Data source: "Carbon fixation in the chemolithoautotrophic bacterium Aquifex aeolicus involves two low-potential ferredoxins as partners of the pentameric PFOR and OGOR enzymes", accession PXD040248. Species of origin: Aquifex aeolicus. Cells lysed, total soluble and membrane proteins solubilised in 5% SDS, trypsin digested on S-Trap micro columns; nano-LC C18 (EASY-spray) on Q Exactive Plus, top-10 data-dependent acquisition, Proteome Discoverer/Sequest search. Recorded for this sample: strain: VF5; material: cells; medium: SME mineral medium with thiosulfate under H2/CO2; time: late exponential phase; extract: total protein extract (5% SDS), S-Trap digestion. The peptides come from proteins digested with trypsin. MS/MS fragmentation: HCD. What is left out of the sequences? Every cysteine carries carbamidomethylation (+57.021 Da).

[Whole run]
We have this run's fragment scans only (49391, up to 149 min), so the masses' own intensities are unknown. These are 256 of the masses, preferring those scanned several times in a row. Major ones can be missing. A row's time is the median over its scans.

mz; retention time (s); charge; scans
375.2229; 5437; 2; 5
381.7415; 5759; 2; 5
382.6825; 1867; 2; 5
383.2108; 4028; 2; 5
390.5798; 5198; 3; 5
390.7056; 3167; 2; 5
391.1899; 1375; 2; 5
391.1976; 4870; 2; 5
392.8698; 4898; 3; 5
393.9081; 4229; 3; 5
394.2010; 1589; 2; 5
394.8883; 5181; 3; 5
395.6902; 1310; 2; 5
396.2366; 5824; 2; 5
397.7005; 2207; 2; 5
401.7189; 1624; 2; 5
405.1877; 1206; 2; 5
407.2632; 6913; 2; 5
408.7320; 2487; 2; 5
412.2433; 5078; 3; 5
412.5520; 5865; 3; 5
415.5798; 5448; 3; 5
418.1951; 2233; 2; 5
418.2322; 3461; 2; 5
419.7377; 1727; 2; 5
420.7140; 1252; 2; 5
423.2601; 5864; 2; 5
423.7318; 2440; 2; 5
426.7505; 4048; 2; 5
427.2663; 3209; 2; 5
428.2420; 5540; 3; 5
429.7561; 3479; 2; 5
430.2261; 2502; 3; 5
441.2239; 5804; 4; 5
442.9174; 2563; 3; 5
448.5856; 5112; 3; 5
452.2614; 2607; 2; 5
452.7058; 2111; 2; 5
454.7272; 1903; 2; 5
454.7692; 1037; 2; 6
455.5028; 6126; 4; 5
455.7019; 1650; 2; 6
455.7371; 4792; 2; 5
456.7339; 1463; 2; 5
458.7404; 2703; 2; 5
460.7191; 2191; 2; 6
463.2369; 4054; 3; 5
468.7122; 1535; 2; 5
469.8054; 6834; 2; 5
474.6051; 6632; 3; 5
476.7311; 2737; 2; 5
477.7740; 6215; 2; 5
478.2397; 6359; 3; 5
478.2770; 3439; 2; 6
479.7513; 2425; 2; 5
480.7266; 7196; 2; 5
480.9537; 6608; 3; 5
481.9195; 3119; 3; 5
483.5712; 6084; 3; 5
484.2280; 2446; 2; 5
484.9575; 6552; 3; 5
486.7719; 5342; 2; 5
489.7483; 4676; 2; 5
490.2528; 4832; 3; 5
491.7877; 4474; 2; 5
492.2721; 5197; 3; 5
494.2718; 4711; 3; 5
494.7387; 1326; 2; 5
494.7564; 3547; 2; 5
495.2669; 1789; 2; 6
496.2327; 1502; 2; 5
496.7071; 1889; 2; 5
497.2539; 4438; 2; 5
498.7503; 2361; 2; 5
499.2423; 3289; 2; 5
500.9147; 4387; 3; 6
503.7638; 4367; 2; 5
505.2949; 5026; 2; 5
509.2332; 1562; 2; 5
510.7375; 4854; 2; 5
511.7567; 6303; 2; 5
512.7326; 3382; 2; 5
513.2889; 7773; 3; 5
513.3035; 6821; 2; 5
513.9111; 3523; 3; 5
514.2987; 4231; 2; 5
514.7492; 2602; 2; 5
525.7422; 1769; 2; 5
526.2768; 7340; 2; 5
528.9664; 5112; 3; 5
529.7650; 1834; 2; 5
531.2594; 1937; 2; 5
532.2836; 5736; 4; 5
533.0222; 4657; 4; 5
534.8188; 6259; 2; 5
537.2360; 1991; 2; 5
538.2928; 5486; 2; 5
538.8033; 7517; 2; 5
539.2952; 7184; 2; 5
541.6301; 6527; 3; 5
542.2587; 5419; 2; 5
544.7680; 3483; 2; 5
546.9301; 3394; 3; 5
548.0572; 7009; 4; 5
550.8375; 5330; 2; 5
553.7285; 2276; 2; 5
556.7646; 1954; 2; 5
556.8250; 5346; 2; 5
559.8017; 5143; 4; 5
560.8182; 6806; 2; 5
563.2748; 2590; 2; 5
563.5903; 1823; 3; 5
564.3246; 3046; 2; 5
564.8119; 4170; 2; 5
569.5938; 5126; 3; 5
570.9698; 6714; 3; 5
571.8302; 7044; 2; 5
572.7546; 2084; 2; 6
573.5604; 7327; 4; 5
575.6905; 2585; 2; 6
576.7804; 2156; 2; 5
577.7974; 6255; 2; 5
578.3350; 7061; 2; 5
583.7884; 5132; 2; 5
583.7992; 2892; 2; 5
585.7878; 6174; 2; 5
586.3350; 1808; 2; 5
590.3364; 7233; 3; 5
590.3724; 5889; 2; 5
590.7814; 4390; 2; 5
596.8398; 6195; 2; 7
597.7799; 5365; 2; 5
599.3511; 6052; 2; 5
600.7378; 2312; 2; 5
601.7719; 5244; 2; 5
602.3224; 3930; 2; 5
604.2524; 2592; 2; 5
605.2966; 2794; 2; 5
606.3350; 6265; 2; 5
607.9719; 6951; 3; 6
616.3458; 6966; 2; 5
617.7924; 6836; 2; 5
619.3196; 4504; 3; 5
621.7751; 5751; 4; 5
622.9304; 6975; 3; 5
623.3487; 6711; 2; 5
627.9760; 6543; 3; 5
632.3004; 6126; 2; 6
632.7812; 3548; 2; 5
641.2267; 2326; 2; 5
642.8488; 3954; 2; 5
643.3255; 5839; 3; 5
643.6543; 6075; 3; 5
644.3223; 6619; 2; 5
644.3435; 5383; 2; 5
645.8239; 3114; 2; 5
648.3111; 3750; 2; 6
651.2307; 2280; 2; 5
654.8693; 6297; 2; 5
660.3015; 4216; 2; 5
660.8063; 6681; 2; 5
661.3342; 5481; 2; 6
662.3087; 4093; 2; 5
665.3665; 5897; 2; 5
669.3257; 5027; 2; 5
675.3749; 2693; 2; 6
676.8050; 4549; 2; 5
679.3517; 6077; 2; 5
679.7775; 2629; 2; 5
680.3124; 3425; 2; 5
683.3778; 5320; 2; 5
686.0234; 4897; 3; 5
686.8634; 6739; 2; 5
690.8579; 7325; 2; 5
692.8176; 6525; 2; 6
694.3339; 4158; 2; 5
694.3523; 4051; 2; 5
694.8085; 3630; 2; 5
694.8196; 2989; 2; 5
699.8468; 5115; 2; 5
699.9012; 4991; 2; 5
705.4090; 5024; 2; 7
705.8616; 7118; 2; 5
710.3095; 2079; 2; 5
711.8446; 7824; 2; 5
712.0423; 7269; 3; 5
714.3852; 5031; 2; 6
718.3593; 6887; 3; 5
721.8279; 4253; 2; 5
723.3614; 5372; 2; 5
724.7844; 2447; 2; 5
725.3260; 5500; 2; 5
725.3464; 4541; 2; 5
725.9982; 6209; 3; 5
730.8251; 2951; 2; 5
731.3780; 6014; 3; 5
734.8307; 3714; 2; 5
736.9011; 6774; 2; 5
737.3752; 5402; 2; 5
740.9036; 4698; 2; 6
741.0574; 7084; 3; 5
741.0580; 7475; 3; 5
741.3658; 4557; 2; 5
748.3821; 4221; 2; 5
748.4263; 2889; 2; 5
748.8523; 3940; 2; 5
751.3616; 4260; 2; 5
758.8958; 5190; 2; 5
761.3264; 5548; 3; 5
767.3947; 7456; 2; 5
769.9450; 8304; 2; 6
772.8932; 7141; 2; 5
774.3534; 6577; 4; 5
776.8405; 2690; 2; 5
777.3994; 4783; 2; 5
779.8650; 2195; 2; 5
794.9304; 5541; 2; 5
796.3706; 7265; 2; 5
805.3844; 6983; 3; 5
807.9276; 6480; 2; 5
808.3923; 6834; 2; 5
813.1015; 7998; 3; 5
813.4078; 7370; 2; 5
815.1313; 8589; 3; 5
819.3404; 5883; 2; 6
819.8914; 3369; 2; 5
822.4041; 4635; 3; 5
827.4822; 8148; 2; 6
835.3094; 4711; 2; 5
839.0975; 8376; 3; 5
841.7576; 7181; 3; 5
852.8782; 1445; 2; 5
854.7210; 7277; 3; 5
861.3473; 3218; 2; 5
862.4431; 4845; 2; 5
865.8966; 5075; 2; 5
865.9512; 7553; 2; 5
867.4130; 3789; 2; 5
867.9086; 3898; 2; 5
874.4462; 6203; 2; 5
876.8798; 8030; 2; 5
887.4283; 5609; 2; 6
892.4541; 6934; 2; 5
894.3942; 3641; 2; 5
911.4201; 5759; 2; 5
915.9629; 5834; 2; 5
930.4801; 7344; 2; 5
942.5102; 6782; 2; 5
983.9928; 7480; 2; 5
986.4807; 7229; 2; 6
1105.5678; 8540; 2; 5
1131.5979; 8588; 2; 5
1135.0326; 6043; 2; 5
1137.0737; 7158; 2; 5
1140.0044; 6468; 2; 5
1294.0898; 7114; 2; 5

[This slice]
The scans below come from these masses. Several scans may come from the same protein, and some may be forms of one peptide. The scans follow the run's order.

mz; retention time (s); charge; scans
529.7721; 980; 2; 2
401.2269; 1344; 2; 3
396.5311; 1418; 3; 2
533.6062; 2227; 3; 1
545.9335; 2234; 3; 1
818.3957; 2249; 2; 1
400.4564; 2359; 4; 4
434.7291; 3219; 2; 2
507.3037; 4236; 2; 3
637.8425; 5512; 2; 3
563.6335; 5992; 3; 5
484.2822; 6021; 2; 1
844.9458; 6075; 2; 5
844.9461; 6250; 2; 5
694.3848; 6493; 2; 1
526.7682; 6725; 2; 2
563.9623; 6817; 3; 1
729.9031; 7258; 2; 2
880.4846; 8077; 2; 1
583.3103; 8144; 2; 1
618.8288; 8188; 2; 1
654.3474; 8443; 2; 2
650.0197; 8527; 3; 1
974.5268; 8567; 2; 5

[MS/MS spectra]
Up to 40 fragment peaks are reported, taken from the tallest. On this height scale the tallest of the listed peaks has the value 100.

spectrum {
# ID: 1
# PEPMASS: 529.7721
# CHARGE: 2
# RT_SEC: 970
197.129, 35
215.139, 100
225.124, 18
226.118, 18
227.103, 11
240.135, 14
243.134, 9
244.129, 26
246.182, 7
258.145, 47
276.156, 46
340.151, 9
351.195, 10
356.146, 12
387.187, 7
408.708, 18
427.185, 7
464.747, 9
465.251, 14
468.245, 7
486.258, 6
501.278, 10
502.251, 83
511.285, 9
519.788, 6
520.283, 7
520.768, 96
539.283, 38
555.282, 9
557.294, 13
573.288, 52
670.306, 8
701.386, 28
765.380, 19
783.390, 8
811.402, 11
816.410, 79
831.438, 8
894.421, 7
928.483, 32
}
Ions assigned:
276.16 → y_2+ +EK
502.25 → y_4+ +PE
573.29 → y_5+ +A
701.39 → y_6+ +K
351.20 → y_6++
816.41 → y_7+ +D
408.71 → y_7++
465.25 → y_8++ +I
243.13 → b_2+ +EI
486.26 → b_4+ +DK
557.29 → b_5+ +A
783.39 → b_7+ +PE
258.15 → y_2-H2O+
387.19 → y_3-H2O+
555.28 → y_5-H2O+
225.12 → b_2-H2O+
340.15 → b_3-H2O+
468.25 → b_4-H2O+
539.28 → b_5-H2O+
765.38 → b_7-H2O+
894.42 → b_8-H2O+
215.14 → a_2+
520.77 → parent-H2O++
227.10 → internal PE
244.13 → internal DK
356.15 → internal PEE
427.19 → internal APEE
Peptide call: EIDKAPEEK (99%)

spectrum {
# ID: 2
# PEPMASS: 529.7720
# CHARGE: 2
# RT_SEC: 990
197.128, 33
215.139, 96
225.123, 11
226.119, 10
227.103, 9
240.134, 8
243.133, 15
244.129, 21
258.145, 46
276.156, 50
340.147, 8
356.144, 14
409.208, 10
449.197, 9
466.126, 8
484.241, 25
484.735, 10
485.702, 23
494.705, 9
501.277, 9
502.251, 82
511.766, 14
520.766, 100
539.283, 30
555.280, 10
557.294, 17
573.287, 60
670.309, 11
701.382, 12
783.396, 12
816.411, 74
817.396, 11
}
The same precursor as scan 1 and at about the same time. Recurring here: that scan's b_2+, b_5+, b_7+, y_2+, y_4+, y_5+, y_6+ and y_7+.
Ions assigned:
276.16 → y_2+ +EK
502.25 → y_4+ +PE
573.29 → y_5+ +A
701.38 → y_6+ +K
816.41 → y_7+ +D
243.13 → b_2+ +EI
557.29 → b_5+ +DKA
783.40 → b_7+ +PE
258.15 → y_2-H2O+
484.24 → y_4-H2O+
555.28 → y_5-H2O+
225.12 → b_2-H2O+
340.15 → b_3-H2O+
539.28 → b_5-H2O+
215.14 → a_2+
520.77 → parent-H2O++
227.10 → internal PE
244.13 → internal DK
356.14 → internal PEE
Peptide call: EIDKAPEEK (99%)

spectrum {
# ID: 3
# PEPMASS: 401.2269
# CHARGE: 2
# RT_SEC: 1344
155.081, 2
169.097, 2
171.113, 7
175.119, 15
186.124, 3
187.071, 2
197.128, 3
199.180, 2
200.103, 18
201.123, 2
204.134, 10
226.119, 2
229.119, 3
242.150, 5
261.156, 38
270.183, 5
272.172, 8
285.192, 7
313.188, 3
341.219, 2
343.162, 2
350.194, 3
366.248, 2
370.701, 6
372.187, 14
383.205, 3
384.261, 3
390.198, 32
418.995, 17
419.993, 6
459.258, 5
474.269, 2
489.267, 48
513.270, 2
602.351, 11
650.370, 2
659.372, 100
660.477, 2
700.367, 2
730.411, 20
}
Ions assigned:
204.13 → y_2+ +GK
261.16 → y_3+ +G
390.20 → y_4+ +E
489.27 → y_5+ +V
602.35 → y_6+ +L
659.37 → y_7+ +G
730.41 → y_8+ +A
200.10 → b_3+ +AAG
313.19 → b_4+ +L
186.12 → y_2-H2O+
372.19 → y_4-H2O+
285.19 → a_4+
171.11 → internal GL
187.07 → internal EG
201.12 → internal VE-CO
229.12 → internal VE
242.15 → internal AGL
270.18 → internal GLV
341.22 → internal AGLV
343.16 → internal VEGG
Peptide call: AAGLVEGGK (99%)

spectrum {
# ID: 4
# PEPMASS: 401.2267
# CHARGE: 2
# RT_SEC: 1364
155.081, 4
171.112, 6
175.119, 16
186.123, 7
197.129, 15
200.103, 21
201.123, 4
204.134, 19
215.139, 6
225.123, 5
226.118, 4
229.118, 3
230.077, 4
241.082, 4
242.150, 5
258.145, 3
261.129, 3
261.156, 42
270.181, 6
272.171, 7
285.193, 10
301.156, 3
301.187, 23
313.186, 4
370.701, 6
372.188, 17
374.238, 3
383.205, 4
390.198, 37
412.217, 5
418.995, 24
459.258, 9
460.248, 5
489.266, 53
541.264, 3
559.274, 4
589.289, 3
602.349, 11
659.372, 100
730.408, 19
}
Same precursor as scan 3 and at about the same time. Shared peaks include that scan's b_4+, y_2+, y_3+, y_4+, y_5+, y_6+, y_7+ and y_8+.
Ions assigned:
204.13 → y_2+ +GK
261.16 → y_3+ +G
390.20 → y_4+ +E
489.27 → y_5+ +V
602.35 → y_6+ +L
659.37 → y_7+ +G
730.41 → y_8+ +A
200.10 → b_3+ +AAG
313.19 → b_4+ +L
186.12 → y_2-H2O+
372.19 → y_4-H2O+
285.19 → a_4+
171.11 → internal GL
201.12 → internal VE-CO
229.12 → internal VE
242.15 → internal AGL
270.18 → internal GLV
Peptide call: AAGLVEGGK (99%)

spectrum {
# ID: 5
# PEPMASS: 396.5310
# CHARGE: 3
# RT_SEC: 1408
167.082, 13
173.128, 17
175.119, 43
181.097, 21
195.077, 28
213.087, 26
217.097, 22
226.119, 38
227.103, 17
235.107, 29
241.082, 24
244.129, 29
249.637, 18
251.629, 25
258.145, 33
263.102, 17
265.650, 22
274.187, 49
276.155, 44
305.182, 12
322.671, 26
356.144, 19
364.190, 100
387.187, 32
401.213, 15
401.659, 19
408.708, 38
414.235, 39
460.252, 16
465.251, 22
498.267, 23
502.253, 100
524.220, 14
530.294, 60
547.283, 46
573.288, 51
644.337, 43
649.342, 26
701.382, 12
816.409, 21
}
Relative to scan 1, this peptide measures about 129.04 Da heavier. Recurring here: scan 1's y_2+, y_4+, y_5+, y_6+, y_7+, y_7++ and y_8++.
Ions assigned:
276.16 → y_2+ +EK
502.25 → y_4+ +PE
251.63 → y_4++
573.29 → y_5+ +A
701.38 → y_6+ +K
816.41 → y_7+ +D
408.71 → y_7++
465.25 → y_8++ +I
258.15 → y_2-H2O+
387.19 → y_3-H2O+
241.08 → b_2-H2O+
356.14 → internal PEE
Peptide call: EEIDKAPEEK (99%)

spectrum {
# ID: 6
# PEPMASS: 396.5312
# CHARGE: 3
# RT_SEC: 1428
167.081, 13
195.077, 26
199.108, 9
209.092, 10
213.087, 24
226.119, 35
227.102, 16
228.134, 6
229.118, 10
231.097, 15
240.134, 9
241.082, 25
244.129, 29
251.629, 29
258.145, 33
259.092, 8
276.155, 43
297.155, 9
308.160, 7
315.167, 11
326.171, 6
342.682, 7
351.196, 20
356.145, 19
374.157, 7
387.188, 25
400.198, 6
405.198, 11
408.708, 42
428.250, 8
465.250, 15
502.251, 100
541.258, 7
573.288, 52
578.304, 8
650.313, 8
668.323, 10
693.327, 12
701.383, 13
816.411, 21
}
The same precursor as scan 5 and at about the same time. Recurring here: that scan's y_2+, y_4+, y_4++, y_5+, y_6+, y_7+, y_7++ and y_8++.
Ions assigned:
276.16 → y_2+ +EK
405.20 → y_3+ +E
502.25 → y_4+ +P
251.63 → y_4++
573.29 → y_5+ +A
701.38 → y_6+ +K
351.20 → y_6++
816.41 → y_7+ +D
408.71 → y_7++
465.25 → y_8++ +I
259.09 → b_2+ +EE
258.15 → y_2-H2O+
387.19 → y_3-H2O+
342.68 → y_6-NH3++
400.20 → y_7-NH3++
241.08 → b_2-H2O+
668.32 → b_6-H2O+
231.10 → a_2+
199.11 → internal PE-CO
209.09 → internal PE-H2O
227.10 → internal PE
229.12 → internal ID
244.13 → internal DK
315.17 → internal DKA
356.15 → internal PEE
428.25 → internal IDKA
Peptide call: EEIDKAPEEK (99%)

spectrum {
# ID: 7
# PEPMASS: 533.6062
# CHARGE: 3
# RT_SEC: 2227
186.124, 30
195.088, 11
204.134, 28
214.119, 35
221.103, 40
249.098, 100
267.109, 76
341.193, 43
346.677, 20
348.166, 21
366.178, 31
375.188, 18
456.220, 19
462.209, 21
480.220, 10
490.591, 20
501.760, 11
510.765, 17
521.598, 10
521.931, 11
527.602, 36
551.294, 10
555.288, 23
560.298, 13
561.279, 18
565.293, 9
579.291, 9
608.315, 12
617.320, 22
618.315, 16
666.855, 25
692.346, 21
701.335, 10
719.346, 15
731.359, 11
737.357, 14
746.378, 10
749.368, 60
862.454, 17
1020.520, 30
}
Ions assigned:
204.13 → y_2+ +GK
341.19 → y_3+ +H
456.22 → y_4+ +D
555.29 → y_5+ +V
692.35 → y_6+ +H
346.68 → y_6++
749.37 → y_7+ +G
375.19 → y_7++
862.45 → y_8+ +I
1020.52 → y_10+ +GT
510.77 → y_10++
560.30 → y_11++ +V
617.32 → y_12++ +N
666.86 → y_13++ +V
490.59 → y_14+++ +H
267.11 → b_2+ +EH
366.18 → b_3+ +V
480.22 → b_4+ +N
579.29 → b_5+ +V
737.36 → b_7+ +GT
186.12 → y_2-H2O+
731.36 → y_7-H2O+
501.76 → y_10-H2O++
551.29 → y_11-H2O++
608.32 → y_12-H2O++
249.10 → b_2-H2O+
348.17 → b_3-H2O+
462.21 → b_4-H2O+
561.28 → b_5-H2O+
719.35 → b_7-H2O+
527.60 → parent-H2O+++
195.09 → internal GH
214.12 → internal VN
Peptide call: EHVNVGTIGHVDHGK (99%)

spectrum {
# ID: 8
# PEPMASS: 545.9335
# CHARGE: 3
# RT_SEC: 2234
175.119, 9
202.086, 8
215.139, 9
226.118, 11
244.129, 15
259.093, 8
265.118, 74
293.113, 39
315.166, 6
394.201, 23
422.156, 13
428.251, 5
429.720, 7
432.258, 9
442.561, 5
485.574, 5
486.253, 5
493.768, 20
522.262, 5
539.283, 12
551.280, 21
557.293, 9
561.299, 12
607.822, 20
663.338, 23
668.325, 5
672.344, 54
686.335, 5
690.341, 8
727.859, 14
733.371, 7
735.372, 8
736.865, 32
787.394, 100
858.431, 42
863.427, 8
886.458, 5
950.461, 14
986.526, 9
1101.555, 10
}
Ions assigned:
175.12 → y_1+ +R
432.26 → y_3+ +KE
561.30 → y_4+ +E
690.34 → y_5+ +E
787.39 → y_6+ +P
394.20 → y_6++
858.43 → y_7+ +A
429.72 → y_7++
986.53 → y_8+ +K
493.77 → y_8++
1101.56 → y_9+ +D
551.28 → y_9++
607.82 → y_10++ +I
672.34 → y_11++ +E
736.87 → y_12++ +E
293.11 → b_2+ +YE
422.16 → b_3+ +E
663.34 → y_11-H2O++
727.86 → y_12-H2O++
265.12 → a_2+
244.13 → internal DK
259.09 → internal EE
315.17 → internal DKA
428.25 → internal IDKA
486.25 → internal EIDK
Peptide call: YEEIDKAPEEKER (99%)

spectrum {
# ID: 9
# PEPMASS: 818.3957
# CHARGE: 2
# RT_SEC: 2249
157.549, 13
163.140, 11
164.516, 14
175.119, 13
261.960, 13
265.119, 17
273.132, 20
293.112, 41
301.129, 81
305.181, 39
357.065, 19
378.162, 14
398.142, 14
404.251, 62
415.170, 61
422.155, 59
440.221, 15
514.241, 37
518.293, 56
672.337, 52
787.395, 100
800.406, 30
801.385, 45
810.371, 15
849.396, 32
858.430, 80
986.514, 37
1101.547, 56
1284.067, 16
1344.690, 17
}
The same neutral mass as scan 8, in a different charge state and at about the same time. Shared peaks include scan 8's b_2+, b_3+, y_1+, y_6+, y_7+, y_8+, y_9+ and y_11++.
Ions assigned:
175.12 → y_1+ +R
787.40 → y_6+
858.43 → y_7+ +A
986.51 → y_8+ +K
1101.55 → y_9+ +D
672.34 → y_11++ +EI
293.11 → b_2+ +YE
422.16 → b_3+ +E
849.40 → b_7+
265.12 → a_2+
Peptide call: YEEIDKAPEEKER (99%)

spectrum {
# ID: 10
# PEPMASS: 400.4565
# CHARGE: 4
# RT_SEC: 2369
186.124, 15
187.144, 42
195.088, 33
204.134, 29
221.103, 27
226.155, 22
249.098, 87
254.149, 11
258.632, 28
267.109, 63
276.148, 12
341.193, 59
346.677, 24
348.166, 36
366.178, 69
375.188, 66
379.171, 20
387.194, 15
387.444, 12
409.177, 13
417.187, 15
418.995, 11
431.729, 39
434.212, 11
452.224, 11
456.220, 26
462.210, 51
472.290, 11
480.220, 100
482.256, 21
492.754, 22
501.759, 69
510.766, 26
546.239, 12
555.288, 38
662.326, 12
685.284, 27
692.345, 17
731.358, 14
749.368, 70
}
The same neutral mass as scan 7, at another charge, but 2 min later. Shared peaks include that scan's y_3+, y_4+, y_5+, y_6+, y_6++, y_7+, y_7++ and y_10++.
Ions assigned:
204.13 → y_2+ +GK
341.19 → y_3+ +H
456.22 → y_4+ +D
555.29 → y_5+ +V
692.35 → y_6+ +H
346.68 → y_6++
749.37 → y_7+ +G
375.19 → y_7++
431.73 → y_8++ +I
482.26 → y_9++ +T
510.77 → y_10++ +G
267.11 → b_2+ +EH
366.18 → b_3+ +V
480.22 → b_4+ +N
186.12 → y_2-H2O+
731.36 → y_7-H2O+
501.76 → y_10-H2O++
249.10 → b_2-H2O+
348.17 → b_3-H2O+
462.21 → b_4-H2O+
452.22 → a_4+
195.09 → internal GH
Peptide call: EHVNVGTIGHVDHGK (99%)

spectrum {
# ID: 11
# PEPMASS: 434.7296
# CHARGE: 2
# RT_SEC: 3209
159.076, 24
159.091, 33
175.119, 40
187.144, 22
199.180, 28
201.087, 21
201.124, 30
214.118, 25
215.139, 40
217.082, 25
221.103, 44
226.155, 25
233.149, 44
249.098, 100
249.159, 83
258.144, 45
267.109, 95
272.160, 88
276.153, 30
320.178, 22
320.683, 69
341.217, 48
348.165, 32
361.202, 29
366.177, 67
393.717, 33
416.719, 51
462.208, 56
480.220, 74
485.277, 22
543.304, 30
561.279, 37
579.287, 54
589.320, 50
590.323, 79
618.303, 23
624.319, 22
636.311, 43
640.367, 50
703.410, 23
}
Against scan 7, the neutral mass is about 730.35 Da lighter. The peaks in common include scan 7's b_2+, b_3+, b_4+ and b_5+.
Ions assigned:
233.15 → y_2+ +TI
267.11 → b_2+ +EH
366.18 → b_3+ +V
480.22 → b_4+ +N
579.29 → b_5+ +V
636.31 → b_6+ +G
215.14 → y_2-H2O+
272.16 → y_3-H2O+
485.28 → y_5-H2O+
361.20 → y_7-H2O++
249.10 → b_2-H2O+
348.17 → b_3-H2O+
462.21 → b_4-H2O+
561.28 → b_5-H2O+
618.30 → b_6-H2O+
159.08 → internal GT
214.12 → internal VN
258.14 → internal VGT
Peptide call: EHVNVGTI (99%)

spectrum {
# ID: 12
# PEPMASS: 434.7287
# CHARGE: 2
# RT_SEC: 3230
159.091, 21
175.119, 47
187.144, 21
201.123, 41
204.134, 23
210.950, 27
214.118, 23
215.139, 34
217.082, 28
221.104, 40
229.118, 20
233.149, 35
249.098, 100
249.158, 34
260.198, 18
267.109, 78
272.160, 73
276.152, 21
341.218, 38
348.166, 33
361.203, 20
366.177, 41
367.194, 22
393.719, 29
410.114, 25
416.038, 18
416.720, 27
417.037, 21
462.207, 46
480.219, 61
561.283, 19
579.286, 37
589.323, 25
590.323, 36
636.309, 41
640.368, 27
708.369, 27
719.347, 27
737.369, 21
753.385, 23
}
Same precursor as scan 11 and at about the same time. Shared peaks include that scan's b_2+, b_3+, b_4+, b_5+, b_6+ and y_2+.
Ions assigned:
233.15 → y_2+ +TI
267.11 → b_2+ +EH
366.18 → b_3+ +V
480.22 → b_4+ +N
579.29 → b_5+ +V
636.31 → b_6+ +G
215.14 → y_2-H2O+
272.16 → y_3-H2O+
361.20 → y_7-H2O++
249.10 → b_2-H2O+
348.17 → b_3-H2O+
462.21 → b_4-H2O+
561.28 → b_5-H2O+
719.35 → b_7-H2O+
214.12 → internal VN
Peptide call: EHVNVGTI (99%)

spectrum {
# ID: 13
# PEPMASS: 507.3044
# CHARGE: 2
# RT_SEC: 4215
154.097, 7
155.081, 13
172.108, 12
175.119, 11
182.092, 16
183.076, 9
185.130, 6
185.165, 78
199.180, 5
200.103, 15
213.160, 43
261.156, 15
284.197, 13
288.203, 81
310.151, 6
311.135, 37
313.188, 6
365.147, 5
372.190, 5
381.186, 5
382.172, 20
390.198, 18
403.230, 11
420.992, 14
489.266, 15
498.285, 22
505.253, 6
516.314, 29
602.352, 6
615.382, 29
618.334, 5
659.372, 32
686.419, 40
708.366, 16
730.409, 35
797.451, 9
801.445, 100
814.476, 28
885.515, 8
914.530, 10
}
Against scan 3, this peptide measures about 212.15 Da heavier. The peaks in common include that scan's y_3+, y_4+, y_5+, y_6+, y_7+ and y_8+.
Ions assigned:
261.16 → y_3+ +GGK
390.20 → y_4+ +E
489.27 → y_5+ +V
602.35 → y_6+ +L
659.37 → y_7+ +G
730.41 → y_8+ +A
801.45 → y_9+ +A
914.53 → y_10+ +L
213.16 → b_2+ +VL
284.20 → b_3+ +A
372.19 → y_4-H2O+
185.17 → a_2+
185.13 → internal LA
200.10 → internal AAG
313.19 → internal LAAG
Peptide call: VLAAGLVEGGK (99%)

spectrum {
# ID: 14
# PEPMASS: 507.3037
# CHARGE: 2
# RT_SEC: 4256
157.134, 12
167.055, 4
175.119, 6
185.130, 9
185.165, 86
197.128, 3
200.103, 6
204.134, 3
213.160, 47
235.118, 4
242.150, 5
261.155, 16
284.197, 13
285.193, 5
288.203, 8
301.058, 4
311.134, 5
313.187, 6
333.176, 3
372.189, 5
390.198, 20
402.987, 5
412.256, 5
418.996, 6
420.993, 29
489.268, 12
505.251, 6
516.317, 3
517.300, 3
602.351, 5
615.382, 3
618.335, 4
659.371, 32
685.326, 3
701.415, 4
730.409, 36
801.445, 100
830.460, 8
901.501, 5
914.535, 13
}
Same precursor as scan 13. Shared peaks include that scan's y_3+, y_4+, y_5+, y_6+, y_7+, y_8+, y_9+ and y_10+.
Ions assigned:
204.13 → y_2+ +GK
261.16 → y_3+ +G
390.20 → y_4+ +E
489.27 → y_5+ +V
602.35 → y_6+ +L
659.37 → y_7+ +G
730.41 → y_8+ +A
801.45 → y_9+ +A
914.54 → y_10+ +L
213.16 → b_2+ +VL
284.20 → b_3+ +A
412.26 → b_5+ +AG
372.19 → y_4-H2O+
185.17 → a_2+
157.13 → internal LA-CO
185.13 → internal LA
200.10 → internal AAG
242.15 → internal AGL
313.19 → internal LAAG
Peptide call: VLAAGLVEGGK (99%)

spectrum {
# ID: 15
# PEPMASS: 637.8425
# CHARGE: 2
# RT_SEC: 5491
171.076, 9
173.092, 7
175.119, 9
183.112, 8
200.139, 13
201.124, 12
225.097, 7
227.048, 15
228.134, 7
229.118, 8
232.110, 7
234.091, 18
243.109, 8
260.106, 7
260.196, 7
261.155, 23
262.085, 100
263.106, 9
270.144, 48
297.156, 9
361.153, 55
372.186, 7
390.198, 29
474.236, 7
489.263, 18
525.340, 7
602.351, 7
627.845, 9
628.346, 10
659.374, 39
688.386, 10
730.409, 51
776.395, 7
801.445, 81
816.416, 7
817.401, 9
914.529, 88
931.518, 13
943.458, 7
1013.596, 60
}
Relative to scan 13, this peptide measures about 261.08 Da heavier. Shared peaks include scan 13's y_3+, y_4+, y_5+, y_6+, y_7+, y_8+, y_9+ and y_10+. Shifted by that mass: scan 13's b_2+ to 474.24 (b_4+ here).
Ions assigned:
261.16 → y_3+ +GGK
390.20 → y_4+ +E
489.26 → y_5+ +V
602.35 → y_6+ +L
659.37 → y_7+ +G
730.41 → y_8+ +A
801.45 → y_9+ +A
914.53 → y_10+ +L
1013.60 → y_11+ +V
262.09 → b_2+ +TC
361.15 → b_3+ +V
474.24 → b_4+ +L
372.19 → y_4-H2O+
234.09 → a_2+
201.12 → internal VE-CO
229.12 → internal VE
232.11 → internal CV-CO
260.11 → internal CV
Peptide call: TCVLAAGLVEGGK (99%)

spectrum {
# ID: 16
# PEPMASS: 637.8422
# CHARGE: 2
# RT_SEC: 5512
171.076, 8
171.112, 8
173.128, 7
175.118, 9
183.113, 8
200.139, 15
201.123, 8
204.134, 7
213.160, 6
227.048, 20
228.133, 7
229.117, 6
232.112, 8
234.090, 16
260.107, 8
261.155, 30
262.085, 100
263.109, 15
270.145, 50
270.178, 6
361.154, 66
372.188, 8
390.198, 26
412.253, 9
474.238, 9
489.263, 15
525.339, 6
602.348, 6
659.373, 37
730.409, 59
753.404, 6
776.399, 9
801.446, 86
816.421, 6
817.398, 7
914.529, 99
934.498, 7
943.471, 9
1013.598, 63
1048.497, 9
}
Same precursor as scan 15 and at about the same time. The peaks in common include that scan's y_4+, y_5+, y_6+, y_7+, y_8+, y_9+, y_10+ and y_11+.
Ions assigned:
204.13 → y_2+ +GK
261.16 → y_3+ +G
390.20 → y_4+ +E
489.26 → y_5+ +V
602.35 → y_6+ +L
659.37 → y_7+ +G
730.41 → y_8+ +A
801.45 → y_9+ +A
914.53 → y_10+ +L
1013.60 → y_11+ +V
262.09 → b_2+ +TC
361.15 → b_3+ +V
474.24 → b_4+ +L
372.19 → y_4-H2O+
234.09 → a_2+
171.11 → internal GL
201.12 → internal VE-CO
213.16 → internal VL
229.12 → internal VE
232.11 → internal CV-CO
260.11 → internal CV
Peptide call: TCVLAAGLVEGGK (99%)

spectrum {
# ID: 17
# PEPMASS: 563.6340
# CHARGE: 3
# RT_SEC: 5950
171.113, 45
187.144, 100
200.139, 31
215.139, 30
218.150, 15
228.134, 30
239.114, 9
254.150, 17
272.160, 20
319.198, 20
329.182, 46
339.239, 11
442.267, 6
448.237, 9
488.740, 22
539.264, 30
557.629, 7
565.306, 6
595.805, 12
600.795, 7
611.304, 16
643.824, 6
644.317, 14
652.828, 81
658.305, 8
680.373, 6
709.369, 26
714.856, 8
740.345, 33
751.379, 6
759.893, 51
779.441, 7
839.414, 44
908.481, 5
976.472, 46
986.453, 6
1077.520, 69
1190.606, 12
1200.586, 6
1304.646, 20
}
Ions assigned:
218.15 → y_2+ +AK
319.20 → y_3+ +T
448.24 → y_4+ +E
611.30 → y_5+ +Y
740.35 → y_6+ +E
839.41 → y_7+ +V
976.47 → y_8+ +H
488.74 → y_8++
1077.52 → y_9+ +T
539.26 → y_9++
1190.61 → y_10+ +I
595.81 → y_10++
1304.65 → y_11+ +N
652.83 → y_11++
709.37 → y_12++ +I
759.89 → y_13++ +T
171.11 → b_2+ +GI
272.16 → b_3+ +T
200.14 → y_2-H2O+
643.82 → y_11-H2O++
644.32 → y_11-NH3++
751.38 → y_13-NH3++
254.15 → b_3-H2O+
557.63 → parent-H2O+++
187.14 → internal IT-CO
215.14 → internal IT
228.13 → internal IN
239.11 → internal TH
329.18 → internal TIN
442.27 → internal ITIN
Peptide call: GITINITHVEYETAK (99%)

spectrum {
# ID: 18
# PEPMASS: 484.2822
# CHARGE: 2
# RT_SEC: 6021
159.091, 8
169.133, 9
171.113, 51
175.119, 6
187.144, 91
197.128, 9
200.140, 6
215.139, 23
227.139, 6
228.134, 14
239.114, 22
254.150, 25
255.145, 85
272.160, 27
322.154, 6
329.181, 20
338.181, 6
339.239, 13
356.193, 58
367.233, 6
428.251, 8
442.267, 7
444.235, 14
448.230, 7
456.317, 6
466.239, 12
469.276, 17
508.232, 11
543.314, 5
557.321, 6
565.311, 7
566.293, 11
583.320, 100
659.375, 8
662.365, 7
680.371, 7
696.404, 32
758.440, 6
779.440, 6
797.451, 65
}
Against scan 17, the neutral mass is about 721.33 Da lighter. Recurring here: that scan's b_2+ and b_3+. Moved by the same mass: that scan's y_8+ to 255.15 (y_2+ here), y_9+ to 356.19 (y_3+ here), y_10+ to 469.28 (y_4+ here), y_11+ to 583.32 (y_5+ here).
Ions assigned:
255.15 → y_2+ +HV
356.19 → y_3+ +T
469.28 → y_4+ +I
583.32 → y_5+ +N
696.40 → y_6+ +I
797.45 → y_7+ +T
171.11 → b_2+ +GI
272.16 → b_3+ +T
338.18 → y_3-H2O+
565.31 → y_5-H2O+
566.29 → y_5-NH3+
779.44 → y_7-H2O+
254.15 → b_3-H2O+
367.23 → b_4-H2O+
187.14 → internal IT-CO
197.13 → internal IT-H2O
200.14 → internal IN-CO
215.14 → internal IT
228.13 → internal IN
239.11 → internal TH
329.18 → internal TIN
442.27 → internal ITIN
466.24 → internal NITH
Peptide call: GITINITHV (99%)

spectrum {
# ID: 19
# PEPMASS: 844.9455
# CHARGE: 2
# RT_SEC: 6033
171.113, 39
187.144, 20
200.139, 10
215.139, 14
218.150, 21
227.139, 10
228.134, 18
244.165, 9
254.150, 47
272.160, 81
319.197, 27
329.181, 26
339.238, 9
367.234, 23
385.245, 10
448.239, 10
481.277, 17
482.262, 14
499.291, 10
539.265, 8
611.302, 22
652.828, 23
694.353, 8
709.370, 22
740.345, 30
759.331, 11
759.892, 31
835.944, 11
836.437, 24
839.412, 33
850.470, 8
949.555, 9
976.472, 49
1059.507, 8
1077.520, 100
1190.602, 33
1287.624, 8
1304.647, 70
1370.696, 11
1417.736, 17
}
The same neutral mass as scan 17, at another charge. Shared peaks include that scan's y_8+, y_9+, y_9++, y_10+, y_11+, y_11++, y_12++ and y_13++.
Ions assigned:
218.15 → y_2+ +AK
319.20 → y_3+ +T
448.24 → y_4+ +E
611.30 → y_5+ +Y
740.35 → y_6+ +E
839.41 → y_7+ +V
976.47 → y_8+ +H
1077.52 → y_9+ +T
539.27 → y_9++
1190.60 → y_10+ +I
1304.65 → y_11+ +N
652.83 → y_11++
1417.74 → y_12+ +I
709.37 → y_12++
759.89 → y_13++ +T
171.11 → b_2+ +GI
272.16 → b_3+ +T
385.25 → b_4+ +I
499.29 → b_5+ +N
850.47 → b_8+ +ITH
1370.70 → b_12+
200.14 → y_2-H2O+
1059.51 → y_9-H2O+
1287.62 → y_11-NH3+
254.15 → b_3-H2O+
367.23 → b_4-H2O+
481.28 → b_5-H2O+
482.26 → b_5-NH3+
244.17 → a_3+
835.94 → parent-H2O++
836.44 → parent-NH3++
187.14 → internal IT-CO
215.14 → internal IT
228.13 → internal IN
329.18 → internal TIN
Peptide call: GITINITHVEYETAK (99%)

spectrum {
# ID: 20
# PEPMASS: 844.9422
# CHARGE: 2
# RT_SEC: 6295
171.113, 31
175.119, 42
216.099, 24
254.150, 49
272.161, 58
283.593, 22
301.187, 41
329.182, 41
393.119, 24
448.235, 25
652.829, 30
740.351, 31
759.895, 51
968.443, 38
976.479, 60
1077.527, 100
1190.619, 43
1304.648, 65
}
Same precursor as scan 19, but 4 min later. Recurring here: that scan's y_4+, y_6+, y_8+, y_9+, y_10+, y_11+, y_11++ and y_13++.
Ions assigned:
448.24 → y_4+
740.35 → y_6+ +EY
976.48 → y_8+ +HV
1077.53 → y_9+ +T
1190.62 → y_10+ +I
1304.65 → y_11+ +N
652.83 → y_11++
759.90 → y_13++ +TI
171.11 → b_2+ +GI
272.16 → b_3+ +T
301.19 → y_3-H2O+
254.15 → b_3-H2O+
329.18 → internal TIN
Peptide call: GITINITHVEYETAK (99%)

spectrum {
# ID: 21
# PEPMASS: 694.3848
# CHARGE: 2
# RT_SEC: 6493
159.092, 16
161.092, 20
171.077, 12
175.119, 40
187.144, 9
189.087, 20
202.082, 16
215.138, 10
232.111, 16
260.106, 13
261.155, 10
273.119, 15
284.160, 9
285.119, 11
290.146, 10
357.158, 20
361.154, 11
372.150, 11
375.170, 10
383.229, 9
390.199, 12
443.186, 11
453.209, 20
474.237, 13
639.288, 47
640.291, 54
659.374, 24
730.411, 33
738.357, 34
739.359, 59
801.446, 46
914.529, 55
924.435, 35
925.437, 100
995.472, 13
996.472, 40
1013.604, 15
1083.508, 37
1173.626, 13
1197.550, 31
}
Relative to scan 15, this peptide measures about 113.08 Da heavier. The peaks in common include scan 15's y_3+, y_4+, y_7+, y_8+, y_9+, y_10+ and y_11+. Moved by the same mass: scan 15's b_2+ to 375.17 (b_3+ here), b_3+ to 474.24 (b_4+ here).
Ions assigned:
261.16 → y_3+ +GGK
390.20 → y_4+ +E
659.37 → y_7+ +GLV
730.41 → y_8+ +A
801.45 → y_9+ +A
914.53 → y_10+ +L
1013.60 → y_11+ +V
1173.63 → y_12+ +C
215.14 → b_2+ +IT
375.17 → b_3+ +C
474.24 → b_4+ +V
357.16 → b_3-H2O+
187.14 → a_2+
361.15 → internal TCV
Peptide call: ITCVLAAGLVEGGK (99%)

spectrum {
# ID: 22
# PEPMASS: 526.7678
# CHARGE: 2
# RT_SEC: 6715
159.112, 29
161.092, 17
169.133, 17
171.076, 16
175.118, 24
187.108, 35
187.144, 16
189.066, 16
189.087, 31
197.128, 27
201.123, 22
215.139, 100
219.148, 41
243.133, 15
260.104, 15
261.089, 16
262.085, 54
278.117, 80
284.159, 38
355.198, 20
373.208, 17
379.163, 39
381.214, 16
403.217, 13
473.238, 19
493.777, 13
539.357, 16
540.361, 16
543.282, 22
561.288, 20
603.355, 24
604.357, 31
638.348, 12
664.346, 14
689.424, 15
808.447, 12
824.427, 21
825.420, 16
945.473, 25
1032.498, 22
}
Ions assigned:
278.12 → y_2+ +CV
379.16 → y_3+ +T
189.09 → b_2+ +ST
403.22 → b_4+ +LT
561.29 → b_6+ +SA
260.10 → y_2-H2O+
171.08 → b_2-H2O+
284.16 → b_3-H2O+
543.28 → b_6-H2O+
161.09 → a_2+
373.21 → internal LTSA
Peptide call: STLTSAITCV (99%)

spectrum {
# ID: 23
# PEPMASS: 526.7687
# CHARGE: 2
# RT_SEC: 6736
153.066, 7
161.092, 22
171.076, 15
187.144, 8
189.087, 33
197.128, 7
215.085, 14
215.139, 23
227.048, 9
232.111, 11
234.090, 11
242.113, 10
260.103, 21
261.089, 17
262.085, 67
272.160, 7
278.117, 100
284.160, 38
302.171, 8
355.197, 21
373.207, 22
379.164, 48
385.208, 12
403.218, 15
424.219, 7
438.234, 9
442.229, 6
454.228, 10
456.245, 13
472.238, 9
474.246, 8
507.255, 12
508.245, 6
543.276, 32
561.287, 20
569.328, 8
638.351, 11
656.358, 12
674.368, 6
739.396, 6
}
Same precursor as scan 22 and at about the same time. The peaks in common include that scan's b_2+, b_4+, b_6+, y_2+ and y_3+.
Ions assigned:
278.12 → y_2+ +CV
379.16 → y_3+ +T
189.09 → b_2+ +ST
302.17 → b_3+ +L
403.22 → b_4+ +T
561.29 → b_6+ +SA
674.37 → b_7+ +I
171.08 → b_2-H2O+
284.16 → b_3-H2O+
385.21 → b_4-H2O+
472.24 → b_5-H2O+
543.28 → b_6-H2O+
656.36 → b_7-H2O+
161.09 → a_2+
187.14 → internal TL-CO
197.13 → internal TL-H2O
215.14 → internal TL
234.09 → internal TC-CO
262.09 → internal TC
272.16 → internal SAI
373.21 → internal LTSA
Peptide call: STLTSAITCV (99%)

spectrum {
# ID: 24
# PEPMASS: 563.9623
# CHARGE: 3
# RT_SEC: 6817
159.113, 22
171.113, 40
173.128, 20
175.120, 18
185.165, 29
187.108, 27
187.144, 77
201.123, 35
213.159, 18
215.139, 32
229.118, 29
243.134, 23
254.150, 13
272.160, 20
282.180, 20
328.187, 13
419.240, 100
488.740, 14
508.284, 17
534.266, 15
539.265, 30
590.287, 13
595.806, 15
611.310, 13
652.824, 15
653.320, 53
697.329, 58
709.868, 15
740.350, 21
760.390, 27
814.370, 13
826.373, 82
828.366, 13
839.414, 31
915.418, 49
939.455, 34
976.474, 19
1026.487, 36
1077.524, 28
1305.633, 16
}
Compared with scan 17, this peptide measures about 0.98 Da heavier. The peaks in common include scan 17's y_5+, y_6+, y_7+, y_8+, y_8++, y_9+, y_9++ and y_10++. Moved by the same mass, divided by the ion's charge: scan 17's y_11+ to 1305.63, y_11++ to 653.32, y_12++ to 709.87, y_13++ to 760.39.
Ions assigned:
611.31 → y_5+
740.35 → y_6+ +E
839.41 → y_7+ +V
976.47 → y_8+ +H
488.74 → y_8++
1077.52 → y_9+ +T
539.27 → y_9++
595.81 → y_10++ +I
1305.63 → y_11+ +N(deam)
653.32 → y_11++
709.87 → y_12++ +I
760.39 → y_13++ +T
171.11 → b_2+ +GI
272.16 → b_3+ +T
201.12 → y_2-NH3+
254.15 → b_3-H2O+
Peptide call: GITIN(deam)ITHVEYETAK (99%)

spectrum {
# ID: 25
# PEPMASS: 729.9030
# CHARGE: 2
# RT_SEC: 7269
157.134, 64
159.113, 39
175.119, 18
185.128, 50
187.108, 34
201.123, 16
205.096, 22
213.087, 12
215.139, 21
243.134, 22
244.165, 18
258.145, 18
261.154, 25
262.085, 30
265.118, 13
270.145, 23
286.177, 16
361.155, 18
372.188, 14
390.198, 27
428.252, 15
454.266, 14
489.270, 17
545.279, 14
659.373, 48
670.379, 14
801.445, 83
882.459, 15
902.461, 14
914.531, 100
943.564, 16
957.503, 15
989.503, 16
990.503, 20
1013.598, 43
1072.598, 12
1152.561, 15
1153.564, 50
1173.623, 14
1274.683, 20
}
Against scan 21, this peptide measures about 71.04 Da heavier. Shared peaks include scan 21's y_3+, y_4+, y_7+, y_9+, y_10+, y_11+ and y_12+. Moved by the same mass: that scan's b_2+ to 286.18 (b_3+ here), b_4+ to 545.28 (b_5+ here).
Ions assigned:
261.15 → y_3+ +GGK
390.20 → y_4+ +E
489.27 → y_5+ +V
659.37 → y_7+ +GL
801.45 → y_9+ +AA
914.53 → y_10+ +L
1013.60 → y_11+ +V
1173.62 → y_12+ +C
1274.68 → y_13+ +T
185.13 → b_2+ +AI
286.18 → b_3+ +T
545.28 → b_5+ +CV
187.11 → y_2-NH3+
372.19 → y_4-H2O+
157.13 → a_2+
215.14 → internal IT
262.09 → internal TC
361.16 → internal TCV
Peptide call: AITCVLAAGLVEGGK (99%)

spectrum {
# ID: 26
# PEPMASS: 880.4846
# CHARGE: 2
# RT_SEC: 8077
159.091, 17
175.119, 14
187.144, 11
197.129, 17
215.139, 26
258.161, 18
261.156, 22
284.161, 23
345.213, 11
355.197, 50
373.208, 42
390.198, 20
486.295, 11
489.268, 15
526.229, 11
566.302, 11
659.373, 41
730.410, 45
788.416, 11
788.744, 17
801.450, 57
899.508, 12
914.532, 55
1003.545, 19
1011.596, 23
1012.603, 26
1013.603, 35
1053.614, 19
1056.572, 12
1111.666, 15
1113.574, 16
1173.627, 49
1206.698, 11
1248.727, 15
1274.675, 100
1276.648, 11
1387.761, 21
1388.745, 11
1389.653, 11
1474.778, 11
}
Compared with scan 25, this peptide measures about 301.16 Da heavier. Recurring here: that scan's y_4+, y_5+, y_7+, y_9+, y_10+, y_11+, y_12+ and y_13+. Moved by the same mass: that scan's b_2+ to 486.30 (b_5+ here).
Ions assigned:
261.16 → y_3+ +GGK
390.20 → y_4+ +E
489.27 → y_5+ +V
659.37 → y_7+ +GL
730.41 → y_8+ +A
801.45 → y_9+ +A
914.53 → y_10+ +L
1013.60 → y_11+ +V
1173.63 → y_12+ +C
1274.68 → y_13+ +T
1387.76 → y_14+ +I
215.14 → b_2+ +LT
373.21 → b_4+ +SA
486.30 → b_5+ +I
197.13 → b_2-H2O+
284.16 → b_3-H2O+
355.20 → b_4-H2O+
187.14 → a_2+
345.21 → a_4+
Peptide call: LTSAITCVLAAGLVEGGK (99%)

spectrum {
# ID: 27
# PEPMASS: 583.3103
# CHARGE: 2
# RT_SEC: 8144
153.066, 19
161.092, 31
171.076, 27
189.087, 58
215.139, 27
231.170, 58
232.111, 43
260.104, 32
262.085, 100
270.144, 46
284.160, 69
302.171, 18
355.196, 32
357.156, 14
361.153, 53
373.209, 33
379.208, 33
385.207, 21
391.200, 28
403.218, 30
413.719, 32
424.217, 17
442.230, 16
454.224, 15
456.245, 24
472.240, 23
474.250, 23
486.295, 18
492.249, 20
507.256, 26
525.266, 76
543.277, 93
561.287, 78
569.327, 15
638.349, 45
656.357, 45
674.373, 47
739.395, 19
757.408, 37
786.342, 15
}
Relative to scan 23, this peptide measures about 113.08 Da heavier. Shared peaks include scan 23's b_2+, b_3+, b_4+, b_6+ and b_7+. Moved by the same mass: scan 23's y_2+ to 391.20 (y_3+ here), y_3+ to 492.25 (y_4+ here).
Ions assigned:
231.17 → y_2+ +VL
391.20 → y_3+ +C
492.25 → y_4+ +T
189.09 → b_2+ +ST
302.17 → b_3+ +L
403.22 → b_4+ +T
561.29 → b_6+ +SA
674.37 → b_7+ +I
171.08 → b_2-H2O+
284.16 → b_3-H2O+
385.21 → b_4-H2O+
472.24 → b_5-H2O+
543.28 → b_6-H2O+
656.36 → b_7-H2O+
757.41 → b_8-H2O+
161.09 → a_2+
215.14 → internal TL
232.11 → internal CV-CO
260.10 → internal CV
262.09 → internal TC
361.15 → internal TCV
373.21 → internal LTSA
Peptide call: STLTSAITCVL (99%)

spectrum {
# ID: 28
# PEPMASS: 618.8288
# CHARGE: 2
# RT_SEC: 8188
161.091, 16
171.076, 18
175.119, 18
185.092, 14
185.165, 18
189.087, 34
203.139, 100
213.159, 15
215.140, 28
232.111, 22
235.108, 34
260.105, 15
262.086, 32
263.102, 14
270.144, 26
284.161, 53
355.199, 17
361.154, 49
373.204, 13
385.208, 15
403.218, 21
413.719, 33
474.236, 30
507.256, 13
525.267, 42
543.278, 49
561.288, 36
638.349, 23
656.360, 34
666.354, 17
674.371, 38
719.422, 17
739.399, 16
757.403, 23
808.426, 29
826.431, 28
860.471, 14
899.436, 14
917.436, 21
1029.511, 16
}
Against scan 27, this peptide measures about 71.04 Da heavier. The peaks in common include scan 27's b_2+, b_4+, b_6+ and b_7+.
Ions assigned:
203.14 → y_2+ +LA
189.09 → b_2+ +ST
403.22 → b_4+ +LT
561.29 → b_6+ +SA
674.37 → b_7+ +I
171.08 → b_2-H2O+
284.16 → b_3-H2O+
385.21 → b_4-H2O+
543.28 → b_6-H2O+
656.36 → b_7-H2O+
757.40 → b_8-H2O+
917.44 → b_9-H2O+
161.09 → a_2+
185.17 → internal VL-CO
213.16 → internal VL
215.14 → internal TL
232.11 → internal CV-CO
260.11 → internal CV
262.09 → internal TC
361.15 → internal TCV
474.24 → internal ITCV
Peptide call: STLTSAITCVLA (90%)

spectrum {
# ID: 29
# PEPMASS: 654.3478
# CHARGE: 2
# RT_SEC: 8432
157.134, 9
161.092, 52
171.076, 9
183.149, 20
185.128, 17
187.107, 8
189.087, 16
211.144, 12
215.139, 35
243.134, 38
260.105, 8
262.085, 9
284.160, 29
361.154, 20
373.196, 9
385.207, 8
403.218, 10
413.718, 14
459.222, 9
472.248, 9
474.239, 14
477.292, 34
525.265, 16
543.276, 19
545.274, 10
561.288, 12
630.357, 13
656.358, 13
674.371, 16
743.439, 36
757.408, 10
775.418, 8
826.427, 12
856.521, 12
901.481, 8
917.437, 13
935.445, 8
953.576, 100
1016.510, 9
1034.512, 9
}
Against scan 28, the neutral mass is about 71.04 Da heavier. Shared peaks include scan 28's b_2+, b_4+, b_6+ and b_7+.
Ions assigned:
161.09 → y_2+ +AA
189.09 → b_2+ +ST
403.22 → b_4+ +LT
561.29 → b_6+ +SA
674.37 → b_7+ +I
775.42 → b_8+ +T
935.45 → b_9+ +C
1034.51 → b_10+ +V
171.08 → b_2-H2O+
284.16 → b_3-H2O+
385.21 → b_4-H2O+
543.28 → b_6-H2O+
656.36 → b_7-H2O+
757.41 → b_8-H2O+
917.44 → b_9-H2O+
1016.51 → b_10-H2O+
361.15 → internal TCV
474.24 → internal ITCV
Peptide call: STLTSAITCVLAA (99%)

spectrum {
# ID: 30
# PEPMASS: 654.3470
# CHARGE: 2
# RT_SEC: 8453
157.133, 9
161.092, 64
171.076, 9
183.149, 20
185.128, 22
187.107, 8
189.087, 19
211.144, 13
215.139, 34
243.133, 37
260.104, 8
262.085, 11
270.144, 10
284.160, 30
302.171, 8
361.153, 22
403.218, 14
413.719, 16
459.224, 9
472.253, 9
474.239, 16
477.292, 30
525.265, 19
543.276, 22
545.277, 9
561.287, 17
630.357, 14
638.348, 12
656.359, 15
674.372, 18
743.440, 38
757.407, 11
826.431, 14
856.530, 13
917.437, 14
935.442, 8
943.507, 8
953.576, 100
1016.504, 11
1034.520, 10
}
Same precursor as scan 29 and at about the same time. Recurring here: that scan's b_2+, b_4+, b_6+, b_7+, b_9+, b_10+ and y_2+.
Ions assigned:
161.09 → y_2+ +AA
189.09 → b_2+ +ST
302.17 → b_3+ +L
403.22 → b_4+ +T
561.29 → b_6+ +SA
674.37 → b_7+ +I
935.44 → b_9+ +TC
1034.52 → b_10+ +V
171.08 → b_2-H2O+
284.16 → b_3-H2O+
543.28 → b_6-H2O+
656.36 → b_7-H2O+
757.41 → b_8-H2O+
917.44 → b_9-H2O+
1016.50 → b_10-H2O+
361.15 → internal TCV
474.24 → internal ITCV
Peptide call: STLTSAITCVLAA (99%)

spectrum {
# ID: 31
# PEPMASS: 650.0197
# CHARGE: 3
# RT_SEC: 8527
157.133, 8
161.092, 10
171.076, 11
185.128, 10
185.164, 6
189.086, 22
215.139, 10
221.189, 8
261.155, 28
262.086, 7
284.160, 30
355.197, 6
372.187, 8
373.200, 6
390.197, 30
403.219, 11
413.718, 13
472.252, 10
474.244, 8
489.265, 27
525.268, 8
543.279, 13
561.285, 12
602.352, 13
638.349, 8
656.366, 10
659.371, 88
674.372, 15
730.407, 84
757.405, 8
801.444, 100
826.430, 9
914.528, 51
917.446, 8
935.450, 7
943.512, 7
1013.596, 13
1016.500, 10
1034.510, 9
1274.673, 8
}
Compared with scan 26, this peptide measures about 188.08 Da heavier. Shared peaks include scan 26's y_4+, y_5+, y_7+, y_8+, y_9+, y_10+, y_11+ and y_13+. Shifted by that mass: that scan's b_2+ to 403.22 (b_4+ here), b_4+ to 561.29 (b_6+ here), b_5+ to 674.37 (b_7+ here).
Ions assigned:
261.16 → y_3+ +GGK
390.20 → y_4+ +E
489.27 → y_5+ +V
602.35 → y_6+ +L
659.37 → y_7+ +G
730.41 → y_8+ +A
801.44 → y_9+ +A
914.53 → y_10+ +L
1013.60 → y_11+ +V
1274.67 → y_13+ +TC
189.09 → b_2+ +ST
403.22 → b_4+ +LT
561.29 → b_6+ +SA
674.37 → b_7+ +I
935.45 → b_9+ +TC
1034.51 → b_10+ +V
372.19 → y_4-H2O+
171.08 → b_2-H2O+
284.16 → b_3-H2O+
543.28 → b_6-H2O+
656.37 → b_7-H2O+
757.41 → b_8-H2O+
917.45 → b_9-H2O+
1016.50 → b_10-H2O+
161.09 → a_2+
157.13 → internal AI-CO
185.13 → internal AI
215.14 → internal TL
262.09 → internal TC
Peptide call: STLTSAITCVLAAGLVEGGK (99%)

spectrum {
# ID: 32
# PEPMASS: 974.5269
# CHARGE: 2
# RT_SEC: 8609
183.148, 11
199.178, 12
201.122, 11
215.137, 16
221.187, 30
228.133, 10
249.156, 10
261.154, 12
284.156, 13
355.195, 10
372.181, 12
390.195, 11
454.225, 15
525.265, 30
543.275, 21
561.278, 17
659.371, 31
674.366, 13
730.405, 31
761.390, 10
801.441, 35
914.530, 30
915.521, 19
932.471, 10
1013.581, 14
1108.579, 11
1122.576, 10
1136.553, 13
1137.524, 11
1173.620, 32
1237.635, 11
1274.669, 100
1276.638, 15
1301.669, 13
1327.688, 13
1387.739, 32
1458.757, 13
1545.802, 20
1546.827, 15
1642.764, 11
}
Same neutral mass as scan 31, in a different charge state. Shared peaks include that scan's y_3+, y_4+, y_7+, y_8+, y_9+, y_10+, y_11+ and y_13+.
Ions assigned:
261.15 → y_3+ +GGK
390.20 → y_4+ +E
659.37 → y_7+ +GLV
730.41 → y_8+ +A
801.44 → y_9+ +A
914.53 → y_10+ +L
1013.58 → y_11+ +V
1173.62 → y_12+ +C
1274.67 → y_13+ +T
1387.74 → y_14+ +I
1545.80 → y_16+ +SA
561.28 → b_6+
674.37 → b_7+ +I
372.18 → y_4-H2O+
284.16 → b_3-H2O+
543.28 → b_6-H2O+
215.14 → internal TL
Peptide call: STLTSAITCVLAAGLVEGGK (99%)

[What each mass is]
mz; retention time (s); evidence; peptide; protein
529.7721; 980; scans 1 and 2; EIDKAPEEK; tufA
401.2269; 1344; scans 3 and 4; AAGLVEGGK; tufA
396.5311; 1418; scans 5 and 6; EEIDKAPEEK; tufA
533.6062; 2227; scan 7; EHVNVGTIGHVDHGK; tufA
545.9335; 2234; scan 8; YEEIDKAPEEKER; tufA
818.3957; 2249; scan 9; YEEIDKAPEEKER; tufA
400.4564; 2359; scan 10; EHVNVGTIGHVDHGK; tufA
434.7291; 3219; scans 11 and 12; EHVNVGTI; tufA
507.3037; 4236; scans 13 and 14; VLAAGLVEGGK; tufA
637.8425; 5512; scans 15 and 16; TCVLAAGLVEGGK; tufA
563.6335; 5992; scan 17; GITINITHVEYETAK; tufA
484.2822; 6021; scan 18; GITINITHV; tufA
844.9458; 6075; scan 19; GITINITHVEYETAK; tufA
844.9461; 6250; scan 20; GITINITHVEYETAK; tufA
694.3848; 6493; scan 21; ITCVLAAGLVEGGK; tufA
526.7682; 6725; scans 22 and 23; STLTSAITCV; tufA
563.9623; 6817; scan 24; GITIN(deam)ITHVEYETAK; tufA
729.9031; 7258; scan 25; AITCVLAAGLVEGGK; tufA
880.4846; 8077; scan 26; LTSAITCVLAAGLVEGGK; tufA
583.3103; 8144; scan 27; STLTSAITCVL; tufA
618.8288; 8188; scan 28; STLTSAITCVLA; tufA
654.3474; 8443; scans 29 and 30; STLTSAITCVLAA; tufA
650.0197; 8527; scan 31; STLTSAITCVLAAGLVEGGK; tufA
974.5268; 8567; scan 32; STLTSAITCVLAAGLVEGGK; tufA

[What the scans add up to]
- Scans 1, 2, 3, 4, 5, 6, 7, 8, 9, 10, 11, 12, 13, 14, 15, 16, 17, 18, 19, 20, 21, 22, 23, 24, 25, 26, 27, 28, 29, 30, 31 and 32: 18 peptides of Elongation factor Tu (tufA, O66429). These scans cover residues 11-45 and 51-78 of its 405 residues.